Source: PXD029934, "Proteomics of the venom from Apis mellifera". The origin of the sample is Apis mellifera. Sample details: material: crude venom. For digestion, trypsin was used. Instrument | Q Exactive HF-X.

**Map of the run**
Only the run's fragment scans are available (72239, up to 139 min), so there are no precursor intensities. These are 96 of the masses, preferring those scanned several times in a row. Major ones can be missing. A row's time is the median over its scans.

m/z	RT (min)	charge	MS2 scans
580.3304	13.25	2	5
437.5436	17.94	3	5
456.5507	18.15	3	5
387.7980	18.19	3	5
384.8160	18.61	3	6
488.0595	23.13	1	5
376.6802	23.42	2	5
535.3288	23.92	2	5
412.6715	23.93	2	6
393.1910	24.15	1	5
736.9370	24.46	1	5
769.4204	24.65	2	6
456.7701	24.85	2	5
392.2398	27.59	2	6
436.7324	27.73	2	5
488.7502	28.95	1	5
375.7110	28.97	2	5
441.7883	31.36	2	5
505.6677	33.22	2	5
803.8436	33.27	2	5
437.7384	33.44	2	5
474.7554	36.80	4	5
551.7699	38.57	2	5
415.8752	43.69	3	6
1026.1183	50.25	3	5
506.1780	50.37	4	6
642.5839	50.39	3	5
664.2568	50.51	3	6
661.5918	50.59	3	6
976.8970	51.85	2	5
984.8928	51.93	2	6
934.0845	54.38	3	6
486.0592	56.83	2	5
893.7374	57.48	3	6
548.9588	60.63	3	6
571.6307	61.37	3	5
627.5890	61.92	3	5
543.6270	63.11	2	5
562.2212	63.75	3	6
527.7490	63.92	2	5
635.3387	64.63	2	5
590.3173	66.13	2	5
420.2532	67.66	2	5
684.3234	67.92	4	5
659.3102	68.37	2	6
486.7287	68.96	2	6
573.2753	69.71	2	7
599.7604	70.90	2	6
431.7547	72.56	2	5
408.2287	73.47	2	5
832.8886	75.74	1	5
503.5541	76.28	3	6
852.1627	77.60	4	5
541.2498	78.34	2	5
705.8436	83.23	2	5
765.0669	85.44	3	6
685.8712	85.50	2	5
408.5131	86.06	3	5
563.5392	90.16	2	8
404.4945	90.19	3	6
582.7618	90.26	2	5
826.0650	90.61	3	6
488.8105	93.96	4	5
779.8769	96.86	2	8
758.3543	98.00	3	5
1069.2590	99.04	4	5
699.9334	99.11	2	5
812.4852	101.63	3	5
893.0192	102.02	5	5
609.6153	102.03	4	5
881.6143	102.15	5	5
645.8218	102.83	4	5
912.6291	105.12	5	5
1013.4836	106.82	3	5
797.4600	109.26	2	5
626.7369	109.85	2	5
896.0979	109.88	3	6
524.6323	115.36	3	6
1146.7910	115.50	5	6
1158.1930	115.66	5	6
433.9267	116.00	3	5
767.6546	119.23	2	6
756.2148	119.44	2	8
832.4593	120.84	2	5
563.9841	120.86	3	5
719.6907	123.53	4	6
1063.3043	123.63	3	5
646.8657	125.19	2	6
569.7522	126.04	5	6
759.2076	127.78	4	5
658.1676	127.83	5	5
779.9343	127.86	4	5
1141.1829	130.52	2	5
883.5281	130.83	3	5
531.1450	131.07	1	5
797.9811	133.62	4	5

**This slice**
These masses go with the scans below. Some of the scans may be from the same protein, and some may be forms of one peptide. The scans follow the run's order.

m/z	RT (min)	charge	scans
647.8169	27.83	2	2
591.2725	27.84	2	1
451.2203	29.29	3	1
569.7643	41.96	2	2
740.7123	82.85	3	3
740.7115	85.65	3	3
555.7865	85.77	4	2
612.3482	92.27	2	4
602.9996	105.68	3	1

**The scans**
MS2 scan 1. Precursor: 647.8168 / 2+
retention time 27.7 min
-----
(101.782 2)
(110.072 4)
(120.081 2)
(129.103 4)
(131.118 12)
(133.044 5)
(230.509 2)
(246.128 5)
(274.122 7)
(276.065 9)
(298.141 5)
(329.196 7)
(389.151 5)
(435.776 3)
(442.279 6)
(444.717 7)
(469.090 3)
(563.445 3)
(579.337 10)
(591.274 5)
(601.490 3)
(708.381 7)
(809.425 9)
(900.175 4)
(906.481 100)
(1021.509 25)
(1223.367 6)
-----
Assignments: {"immonium H": 110.072, "immonium C(cam)": 133.044, "a2": 246.128, "b2": 274.122, "internal-C(+57.02)D": 276.065, "y3": 329.196, "b3": 389.151, "y4": 442.279, "y5": 579.337, "y10²⁺": 591.274, "y6": 708.381, "y7": 809.425, "y8": 906.481, "y9": 1021.509}
Call: LC(+57.02)DPTEHLGPR
Estimated probability: 0.99

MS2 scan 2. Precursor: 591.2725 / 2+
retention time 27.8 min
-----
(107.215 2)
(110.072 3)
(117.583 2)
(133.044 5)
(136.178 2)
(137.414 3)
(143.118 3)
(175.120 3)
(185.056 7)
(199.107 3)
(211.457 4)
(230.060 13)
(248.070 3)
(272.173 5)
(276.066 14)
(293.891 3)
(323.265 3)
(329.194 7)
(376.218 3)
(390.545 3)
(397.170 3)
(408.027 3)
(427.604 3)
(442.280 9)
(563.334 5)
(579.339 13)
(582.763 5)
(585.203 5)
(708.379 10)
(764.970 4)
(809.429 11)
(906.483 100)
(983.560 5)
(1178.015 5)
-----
Against scan 1, the neutral mass is about 113.09 Da lighter. Recurring here: that scan's y3, y4, y5, y6, y7 and y8. Shifted by that mass: scan 1's b3 to 276.066 (b2 here).
Assignments: {"immonium H": 110.072, "a1": 133.044, "y1": 175.120, "internal-PT": 199.107, "a2": 248.070, "y2": 272.173, "b2": 276.066, "y3": 329.194, "y4": 442.280, "y5": 579.339, "precursor-NH3²⁺": 582.763, "b5-H2O": 585.203, "y6": 708.379, "y7": 809.429, "y8": 906.483}
Call: C(+57.02)DPTEHLGPR
Estimated probability: 0.99

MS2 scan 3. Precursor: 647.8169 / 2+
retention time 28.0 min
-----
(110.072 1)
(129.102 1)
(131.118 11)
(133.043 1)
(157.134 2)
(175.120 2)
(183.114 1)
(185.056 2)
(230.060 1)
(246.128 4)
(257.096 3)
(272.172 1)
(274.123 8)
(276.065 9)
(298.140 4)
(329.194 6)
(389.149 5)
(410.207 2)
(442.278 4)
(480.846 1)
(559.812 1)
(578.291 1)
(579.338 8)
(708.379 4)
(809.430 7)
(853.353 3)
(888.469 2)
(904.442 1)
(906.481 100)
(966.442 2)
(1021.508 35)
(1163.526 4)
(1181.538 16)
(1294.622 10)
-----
The same precursor as scan 1 and at about the same time. Recurring here: that scan's b3, y3, y4, y5, y6, y7, y8 and y9.
Assignments: {"immonium H": 110.072, "immonium C(cam)": 133.043, "y1": 175.120, "a2": 246.128, "y2": 272.172, "b2": 274.123, "internal-C(+57.02)D": 276.065, "y3": 329.194, "b3": 389.149, "y4": 442.278, "internal-PTEHL": 578.291, "y5": 579.338, "y6": 708.379, "y7": 809.430, "b7": 853.353, "y8-H2O": 888.469, "y8": 906.481, "b8": 966.442, "y9": 1021.508, "y10-H2O": 1163.526, "y10": 1181.538, "precursor": 1294.622}
Call: LC(+57.02)DPTEHLGPR
Estimated probability: 0.99

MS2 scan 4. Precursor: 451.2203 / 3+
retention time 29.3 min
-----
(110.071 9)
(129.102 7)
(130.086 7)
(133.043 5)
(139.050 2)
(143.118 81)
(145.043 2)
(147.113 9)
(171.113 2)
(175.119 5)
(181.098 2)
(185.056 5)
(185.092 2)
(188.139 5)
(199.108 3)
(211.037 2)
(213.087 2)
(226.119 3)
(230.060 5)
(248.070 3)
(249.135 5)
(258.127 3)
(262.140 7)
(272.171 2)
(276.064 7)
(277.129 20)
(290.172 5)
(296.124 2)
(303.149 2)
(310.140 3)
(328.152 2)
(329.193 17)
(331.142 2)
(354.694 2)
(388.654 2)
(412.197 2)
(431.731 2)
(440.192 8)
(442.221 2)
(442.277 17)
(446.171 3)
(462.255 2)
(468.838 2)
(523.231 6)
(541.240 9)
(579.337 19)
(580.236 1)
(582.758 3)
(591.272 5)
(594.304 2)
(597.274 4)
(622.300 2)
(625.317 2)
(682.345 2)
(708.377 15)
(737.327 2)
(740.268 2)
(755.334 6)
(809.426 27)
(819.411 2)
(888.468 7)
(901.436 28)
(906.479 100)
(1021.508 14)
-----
Relative to scan 3, the neutral mass is about 57.02 Da heavier. The peaks in common include that scan's y2, y3, y4, y5, y6, y7, y8 and y9. Moved by the same mass: that scan's b2 to 331.142, b3 to 446.171.
Assignments: {"immonium H": 110.071, "immonium C(cam)": 133.043, "a1": 143.118, "b1": 171.113, "y1": 175.119, "internal-PT-H2O": 181.098, "internal-DP-CO": 185.092, "internal-PT": 199.108, "internal-DP": 213.087, "internal-C(+57.02)D-CO": 248.070, "y2": 272.171, "internal-C(+57.02)D": 276.064, "y5²⁺": 290.172, "a2": 303.149, "internal-PTE-H2O": 310.140, "internal-PTE": 328.152, "y3": 329.193, "b2": 331.142, "y6²⁺": 354.694, "y4": 442.277, "b3": 446.171, "y5": 579.337, "y10-NH3²⁺": 582.758, "y10²⁺": 591.272, "y6": 708.377, "y7": 809.426, "y8-H2O": 888.468, "y8": 906.479, "y9": 1021.508}
Call: (+57.02)-LC(+57.02)DPTEHLGPR
Estimated probability: 0.85
Other possibilities: another sequence or form (confidence 0.15)

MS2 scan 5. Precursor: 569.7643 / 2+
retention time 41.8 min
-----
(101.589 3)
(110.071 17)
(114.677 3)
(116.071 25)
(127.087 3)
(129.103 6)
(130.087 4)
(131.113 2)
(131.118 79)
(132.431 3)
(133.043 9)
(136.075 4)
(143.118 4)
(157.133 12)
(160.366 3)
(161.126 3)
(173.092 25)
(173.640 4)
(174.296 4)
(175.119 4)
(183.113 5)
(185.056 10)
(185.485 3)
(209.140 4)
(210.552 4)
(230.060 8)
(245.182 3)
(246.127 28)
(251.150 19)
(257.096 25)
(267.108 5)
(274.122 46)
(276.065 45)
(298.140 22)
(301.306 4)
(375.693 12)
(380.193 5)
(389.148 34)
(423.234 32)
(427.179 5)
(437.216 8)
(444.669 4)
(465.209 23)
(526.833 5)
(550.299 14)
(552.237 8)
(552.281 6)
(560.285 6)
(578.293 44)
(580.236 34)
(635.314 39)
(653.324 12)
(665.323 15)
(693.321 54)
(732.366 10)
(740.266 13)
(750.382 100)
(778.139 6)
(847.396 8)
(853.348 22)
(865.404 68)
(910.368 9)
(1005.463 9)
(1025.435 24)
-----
Relative to scan 1, this peptide measures about 156.10 Da lighter. The peaks in common include that scan's b2 and b3. Shifted by that mass: scan 1's y3 to 173.092 (y2 here), y5 to 423.234 (y4 here), y6 to 552.281 (y5 here), y7 to 653.324 (y6 here), y8 to 750.382 (y7 here).
Assignments: {"immonium H": 110.071, "y1": 116.071, "immonium C(cam)": 133.043, "y2": 173.092, "a2": 246.127, "internal-HL": 251.150, "internal-EH": 267.108, "b2": 274.122, "internal-C(+57.02)D": 276.065, "y7²⁺": 375.693, "internal-EHL": 380.193, "b3": 389.148, "y4": 423.234, "b7²⁺": 427.179, "internal-EHLG": 437.216, "internal-PTEH": 465.209, "y5": 552.281, "internal-PTEHL": 578.293, "y6-H2O": 635.314, "y6": 653.324, "y7-H2O": 732.366, "y7": 750.382, "y8-H2O": 847.396, "b7": 853.348, "y8": 865.404, "y9": 1025.435}
Call: LC(+57.02)DPTEHLGP
Estimated probability: 0.99

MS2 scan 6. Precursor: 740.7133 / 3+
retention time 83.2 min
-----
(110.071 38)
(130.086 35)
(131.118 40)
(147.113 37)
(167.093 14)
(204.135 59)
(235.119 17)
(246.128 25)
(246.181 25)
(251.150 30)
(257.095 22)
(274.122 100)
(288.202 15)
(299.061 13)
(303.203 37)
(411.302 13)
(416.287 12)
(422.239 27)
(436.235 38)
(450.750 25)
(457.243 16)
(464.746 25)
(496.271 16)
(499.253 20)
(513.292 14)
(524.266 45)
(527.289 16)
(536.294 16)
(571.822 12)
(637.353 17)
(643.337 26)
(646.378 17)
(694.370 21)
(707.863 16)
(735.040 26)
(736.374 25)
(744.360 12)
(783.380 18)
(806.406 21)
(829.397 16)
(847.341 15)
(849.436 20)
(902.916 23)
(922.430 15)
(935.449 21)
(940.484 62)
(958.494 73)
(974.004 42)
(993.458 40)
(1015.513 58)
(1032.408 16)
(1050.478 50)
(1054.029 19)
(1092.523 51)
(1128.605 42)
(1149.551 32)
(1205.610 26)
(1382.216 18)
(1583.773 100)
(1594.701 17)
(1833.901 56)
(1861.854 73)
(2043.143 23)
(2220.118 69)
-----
Assignments: {"immonium H": 110.071, "y1": 204.135, "internal-PH": 235.119, "a2": 246.128, "internal-IH": 251.150, "b2": 274.122, "y2": 303.203, "y3": 416.287, "b7²⁺": 436.235, "a4": 496.271, "b4": 524.266, "b9-H2O²⁺": 527.289, "b9²⁺": 536.294, "b5": 637.353, "b11²⁺": 643.337, "y5": 646.378, "b12²⁺": 707.863, "precursor-NH3³⁺": 735.040, "y13-H2O²⁺": 783.380, "y6": 806.406, "b14-H2O²⁺": 829.397, "b15²⁺": 902.916, "y7": 935.449, "b8-H2O": 940.484, "b8": 958.494, "y16²⁺": 974.004, "y8": 1050.478, "y17²⁺": 1054.029, "y9": 1149.551, "y13": 1583.773, "y15": 1833.901, "precursor": 2220.118}
Call: LC(+57.02)IHLPHSLVDEC(+57.02)TELVK(+57.02)
Estimated probability: 0.40
Other possibilities: LC(+57.02)IHLPHSLVDEC(+57.02)TE(+57.02)LVK (confidence 0.05); another sequence or form (confidence 0.55)
The site of the modification is ambiguous.

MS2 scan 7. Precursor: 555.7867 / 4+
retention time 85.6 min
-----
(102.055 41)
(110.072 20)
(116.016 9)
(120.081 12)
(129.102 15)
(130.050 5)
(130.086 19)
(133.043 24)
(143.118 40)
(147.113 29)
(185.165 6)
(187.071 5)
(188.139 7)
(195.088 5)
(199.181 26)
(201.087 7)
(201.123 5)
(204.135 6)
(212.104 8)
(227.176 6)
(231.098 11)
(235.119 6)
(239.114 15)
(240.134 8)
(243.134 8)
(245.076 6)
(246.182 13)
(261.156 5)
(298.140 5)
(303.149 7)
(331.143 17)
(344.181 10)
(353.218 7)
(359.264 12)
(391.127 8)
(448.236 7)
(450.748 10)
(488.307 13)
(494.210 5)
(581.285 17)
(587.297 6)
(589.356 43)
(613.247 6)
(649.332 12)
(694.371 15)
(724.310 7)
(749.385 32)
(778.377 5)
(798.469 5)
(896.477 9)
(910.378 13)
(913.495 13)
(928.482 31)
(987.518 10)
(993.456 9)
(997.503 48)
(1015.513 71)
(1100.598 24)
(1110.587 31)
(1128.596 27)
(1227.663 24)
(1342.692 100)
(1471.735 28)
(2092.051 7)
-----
Assignments: {"immonium E": 102.055, "immonium H": 110.072, "y1-H2O": 129.102, "y1-NH3": 130.086, "immonium C(cam)": 133.043, "a1": 143.118, "y1": 147.113, "internal-SL": 201.123, "internal-TE": 231.098, "internal-PH": 235.119, "internal-EL": 243.134, "internal-DE": 245.076, "y2": 246.182, "a2": 303.149, "b2": 331.143, "internal-TEL": 344.181, "y3": 359.264, "internal-EC(+57.02)T": 391.127, "b11³⁺": 448.236, "y4": 488.307, "b4": 581.285, "y5": 589.356, "internal-PHSLVD": 649.332, "b5": 694.371, "y6": 749.385, "b7": 928.482, "a8": 987.518, "y8": 993.456, "b8-H2O": 997.503, "b8": 1015.513, "a9": 1100.598, "b9-H2O": 1110.587, "b9": 1128.596, "b10": 1227.663, "b11": 1342.692, "b12": 1471.735}
Call: (+57.02)-LC(+57.02)IHLPHSLVDEC(+57.02)TELVK
Estimated probability: 0.90

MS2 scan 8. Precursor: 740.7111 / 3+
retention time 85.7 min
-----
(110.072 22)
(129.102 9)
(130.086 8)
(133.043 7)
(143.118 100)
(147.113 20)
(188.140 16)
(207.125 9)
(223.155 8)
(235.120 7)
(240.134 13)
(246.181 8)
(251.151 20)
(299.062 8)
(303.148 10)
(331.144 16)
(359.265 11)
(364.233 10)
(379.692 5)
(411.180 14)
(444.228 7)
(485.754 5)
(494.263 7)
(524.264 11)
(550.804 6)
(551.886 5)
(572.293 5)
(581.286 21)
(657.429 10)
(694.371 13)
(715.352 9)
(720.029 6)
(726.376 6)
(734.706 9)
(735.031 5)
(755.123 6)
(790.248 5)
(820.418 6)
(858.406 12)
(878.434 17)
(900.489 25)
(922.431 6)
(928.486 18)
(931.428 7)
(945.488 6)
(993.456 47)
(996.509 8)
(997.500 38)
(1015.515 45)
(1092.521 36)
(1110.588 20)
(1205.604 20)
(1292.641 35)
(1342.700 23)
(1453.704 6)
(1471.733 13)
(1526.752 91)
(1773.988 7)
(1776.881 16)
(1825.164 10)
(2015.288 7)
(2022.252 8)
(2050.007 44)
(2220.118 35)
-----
The same neutral mass as scan 7, at another charge and at about the same time. Shared peaks include scan 7's b7, b8, b11, b12, y1, y2, y3 and y8.
Assignments: {"immonium H": 110.072, "y1-H2O": 129.102, "y1-NH3": 130.086, "immonium C(cam)": 133.043, "a1": 143.118, "y1": 147.113, "internal-PH-CO": 207.125, "internal-IH-CO": 223.155, "internal-PH": 235.120, "y2": 246.181, "internal-IH": 251.151, "a2": 303.148, "b2": 331.144, "y3": 359.265, "internal-IHL": 364.233, "internal-C(+57.02)IH": 411.180, "b3": 444.228, "internal-C(+57.02)IHL": 524.264, "b4": 581.286, "b5": 694.371, "y12²⁺": 715.352, "precursor-H2O³⁺": 734.706, "precursor-NH3³⁺": 735.031, "y14²⁺": 820.418, "y7": 878.434, "a7": 900.489, "b15-H2O²⁺": 922.431, "b7": 928.486, "b15²⁺": 931.428, "y16²⁺": 945.488, "y8": 993.456, "b8-H2O": 997.500, "b8": 1015.515, "y9": 1092.521, "b9-H2O": 1110.588, "y10": 1205.604, "y11": 1292.641, "b11": 1342.700, "b12": 1471.733, "y13": 1526.752, "y15": 1776.881, "y17": 2050.007, "precursor": 2220.118}
Call: (+57.02)-LC(+57.02)IHLPHSLVDEC(+57.02)TELVK
Estimated probability: 0.90

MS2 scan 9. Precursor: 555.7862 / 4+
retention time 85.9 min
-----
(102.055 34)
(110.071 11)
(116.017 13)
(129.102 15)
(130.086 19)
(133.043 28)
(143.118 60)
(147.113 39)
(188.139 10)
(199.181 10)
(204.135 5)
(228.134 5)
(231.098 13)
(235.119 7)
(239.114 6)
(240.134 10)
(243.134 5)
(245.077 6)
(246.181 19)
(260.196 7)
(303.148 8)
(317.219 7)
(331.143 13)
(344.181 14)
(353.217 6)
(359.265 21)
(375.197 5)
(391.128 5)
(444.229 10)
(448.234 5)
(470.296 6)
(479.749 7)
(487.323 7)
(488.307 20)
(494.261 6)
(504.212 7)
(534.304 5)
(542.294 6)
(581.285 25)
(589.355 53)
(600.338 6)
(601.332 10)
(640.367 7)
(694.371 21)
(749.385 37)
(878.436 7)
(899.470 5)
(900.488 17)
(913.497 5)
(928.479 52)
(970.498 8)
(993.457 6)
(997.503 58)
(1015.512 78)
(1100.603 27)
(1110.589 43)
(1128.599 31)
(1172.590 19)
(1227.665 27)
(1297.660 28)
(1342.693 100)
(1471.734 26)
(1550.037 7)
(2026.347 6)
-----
The same precursor as scan 7 and at about the same time. Shared peaks include that scan's b12, y1, y2, y3, y4, y5, y6 and y8.
Assignments: {"immonium E": 102.055, "immonium H": 110.071, "y1-H2O": 129.102, "y1-NH3": 130.086, "immonium C(cam)": 133.043, "a1": 143.118, "y1": 147.113, "internal-TE": 231.098, "internal-PH": 235.119, "internal-EL": 243.134, "internal-DE": 245.077, "y2": 246.181, "a2": 303.148, "b2": 331.143, "internal-TEL": 344.181, "y3": 359.265, "y6²⁺": 375.197, "internal-EC(+57.02)T": 391.128, "b3": 444.229, "b11³⁺": 448.234, "y4-H2O": 470.296, "y4": 488.307, "internal-C(+57.02)TEL": 504.212, "internal-PHSLV": 534.304, "b4": 581.285, "y5": 589.355, "b5": 694.371, "y6": 749.385, "y7": 878.436, "a7": 900.488, "b7": 928.479, "y8": 993.457, "b8-H2O": 997.503, "b8": 1015.512, "a9": 1100.603, "b9-H2O": 1110.589, "b9": 1128.599, "b10": 1227.665, "b11": 1342.693, "b12": 1471.734}
Call: (+57.02)-LC(+57.02)IHLPHSLVDEC(+57.02)TELVK
Estimated probability: 0.90

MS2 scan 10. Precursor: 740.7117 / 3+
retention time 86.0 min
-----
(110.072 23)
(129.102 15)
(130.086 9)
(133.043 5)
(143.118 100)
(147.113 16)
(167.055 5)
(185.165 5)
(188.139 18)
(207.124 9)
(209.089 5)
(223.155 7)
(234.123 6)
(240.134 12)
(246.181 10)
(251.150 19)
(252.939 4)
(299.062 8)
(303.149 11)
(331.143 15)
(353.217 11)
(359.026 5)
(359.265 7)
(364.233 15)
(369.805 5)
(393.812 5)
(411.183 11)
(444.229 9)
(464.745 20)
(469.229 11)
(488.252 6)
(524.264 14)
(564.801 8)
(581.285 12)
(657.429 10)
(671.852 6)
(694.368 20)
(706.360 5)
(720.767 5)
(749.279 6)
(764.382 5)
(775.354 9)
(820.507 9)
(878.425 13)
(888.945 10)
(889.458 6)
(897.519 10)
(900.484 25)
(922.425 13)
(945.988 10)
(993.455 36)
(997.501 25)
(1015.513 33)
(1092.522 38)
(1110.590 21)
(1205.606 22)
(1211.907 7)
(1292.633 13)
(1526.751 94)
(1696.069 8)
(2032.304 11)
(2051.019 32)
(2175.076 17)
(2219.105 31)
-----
Same precursor as scan 8 and at about the same time. Shared peaks include scan 8's y2, y3, y7, y8, y9, y10, y11 and y13.
Assignments: {"immonium H": 110.072, "y1-H2O": 129.102, "y1-NH3": 130.086, "immonium C(cam)": 133.043, "a1": 143.118, "y1": 147.113, "internal-IH-CO": 223.155, "y2": 246.181, "internal-IH": 251.150, "a2": 303.149, "b2": 331.143, "y3": 359.265, "internal-IHL": 364.233, "internal-C(+57.02)IH": 411.183, "b3": 444.229, "b7²⁺": 464.745, "internal-C(+57.02)IHL": 524.264, "b9²⁺": 564.801, "b4": 581.285, "b11²⁺": 671.852, "b5": 694.368, "y7": 878.425, "y15²⁺": 888.945, "b15-H2O²⁺": 922.425, "y8": 993.455, "b8-H2O": 997.501, "b8": 1015.513, "y9": 1092.522, "b9-H2O": 1110.590, "y10": 1205.606, "y11": 1292.633, "y13": 1526.751}
Call: (+57.02)-LC(+57.02)IHLPHSLVDEC(+57.02)TELVK
Estimated probability: 0.85
Other possibilities: another sequence or form (confidence 0.15)

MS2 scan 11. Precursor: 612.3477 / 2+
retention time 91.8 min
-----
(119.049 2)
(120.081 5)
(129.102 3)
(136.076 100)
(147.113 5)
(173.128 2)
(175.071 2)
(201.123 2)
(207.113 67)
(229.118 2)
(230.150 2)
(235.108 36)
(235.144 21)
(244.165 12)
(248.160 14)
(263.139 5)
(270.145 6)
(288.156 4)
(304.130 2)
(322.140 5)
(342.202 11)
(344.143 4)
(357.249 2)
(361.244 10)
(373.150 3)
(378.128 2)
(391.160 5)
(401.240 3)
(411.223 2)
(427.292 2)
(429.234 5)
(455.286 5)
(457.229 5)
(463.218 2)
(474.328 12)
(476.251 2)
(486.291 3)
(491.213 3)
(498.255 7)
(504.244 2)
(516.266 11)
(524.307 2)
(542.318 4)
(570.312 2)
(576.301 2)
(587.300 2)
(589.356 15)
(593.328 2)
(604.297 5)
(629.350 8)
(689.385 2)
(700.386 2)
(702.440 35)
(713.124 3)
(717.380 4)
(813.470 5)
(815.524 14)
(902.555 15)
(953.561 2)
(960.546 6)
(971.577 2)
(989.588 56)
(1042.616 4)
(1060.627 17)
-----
Assignments: {"y1-H2O": 129.102, "immonium Y": 136.076, "y1": 147.113, "internal-SI-CO": 173.128, "internal-SS": 175.071, "internal-SI": 201.123, "a2": 207.113, "internal-ID": 229.118, "y2-H2O": 230.150, "b2": 235.108, "y2": 248.160, "internal-SSI-H2O": 270.145, "internal-SSI": 288.156, "b3-H2O": 304.130, "b3": 322.140, "internal-IID": 342.202, "y3": 361.244, "b4-H2O": 391.160, "internal-SSII": 401.240, "internal-SIID": 429.234, "internal-IIDI": 455.286, "y4": 474.328, "y9-H2O²⁺": 486.291, "b5-H2O": 504.244, "y5": 589.356, "y6": 702.440, "y7": 815.524, "y8": 902.555, "y9-H2O": 971.577, "y9": 989.588, "y10-H2O": 1042.616, "y10": 1060.627}
Call: YASSIIDIITK
Estimated probability: 0.99

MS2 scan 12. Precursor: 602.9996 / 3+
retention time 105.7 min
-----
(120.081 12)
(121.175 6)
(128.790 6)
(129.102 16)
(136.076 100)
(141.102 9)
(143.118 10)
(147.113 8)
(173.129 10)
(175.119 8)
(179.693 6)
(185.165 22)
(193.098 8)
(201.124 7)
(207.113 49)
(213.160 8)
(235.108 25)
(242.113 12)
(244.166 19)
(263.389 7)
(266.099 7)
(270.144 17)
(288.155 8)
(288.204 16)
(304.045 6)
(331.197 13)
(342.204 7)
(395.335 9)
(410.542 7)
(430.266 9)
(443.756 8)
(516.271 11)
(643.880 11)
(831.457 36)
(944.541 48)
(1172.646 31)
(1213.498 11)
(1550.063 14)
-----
Assignments: {"y1-H2O": 129.102, "immonium Y": 136.076, "y1": 147.113, "internal-SI-CO": 173.129, "internal-SI": 201.124, "a2": 207.113, "b2": 235.108, "y2": 244.166, "internal-SSI-H2O": 270.144, "internal-SSI": 288.155, "y3": 331.197, "internal-IID": 342.204, "y4": 430.266, "y7": 831.457, "y8": 944.541, "y10": 1172.646}
Call: YASSIIDIITK(+57.02)DVSPK
Estimated probability: 0.45
Other possibilities: YASSIIDIITKD(+57.02)VSPK (confidence 0.30); another sequence or form (confidence 0.25)
The site of the modification is ambiguous.

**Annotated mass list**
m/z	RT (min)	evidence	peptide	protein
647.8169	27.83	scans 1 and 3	LC(+57.02)DPTEHLGPR	Prosaposin isoform X1 (A0A7M7GQ60)
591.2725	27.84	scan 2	C(+57.02)DPTEHLGPR	Prosaposin isoform X1 (A0A7M7GQ60)
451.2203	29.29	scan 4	(+57.02)-LC(+57.02)DPTEHLGPR	Prosaposin isoform X1 (A0A7M7GQ60)
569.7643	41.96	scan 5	LC(+57.02)DPTEHLGP	Prosaposin isoform X1 (A0A7M7GQ60)
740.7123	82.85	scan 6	LC(+57.02)IHLPHSLVDEC(+57.02)TELVK(+57.02) (only a guess)	Prosaposin isoform X1 (A0A7M7GQ60), if the peptide is right
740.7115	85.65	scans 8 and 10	(+57.02)-LC(+57.02)IHLPHSLVDEC(+57.02)TELVK	Prosaposin isoform X1 (A0A7M7GQ60)
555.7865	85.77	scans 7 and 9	(+57.02)-LC(+57.02)IHLPHSLVDEC(+57.02)TELVK	Prosaposin isoform X1 (A0A7M7GQ60)
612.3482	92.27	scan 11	YASSIIDIITK	Prosaposin isoform X1 (A0A7M7GQ60)
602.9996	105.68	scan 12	YASSIIDIITK(+57.02)DVSPK (only a guess)	Prosaposin isoform X1 (A0A7M7GQ60), if the peptide is right

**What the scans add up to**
- Scans 1, 2, 3, 4, 5, 7, 8, 9, 10 and 11: 5 peptides of Prosaposin isoform X1 (408808, A0A7M7GQ60). These scans cover residues 571-588, 613-623 and 706-716 of its 887 residues. Scans 6 and 12 may belong here too.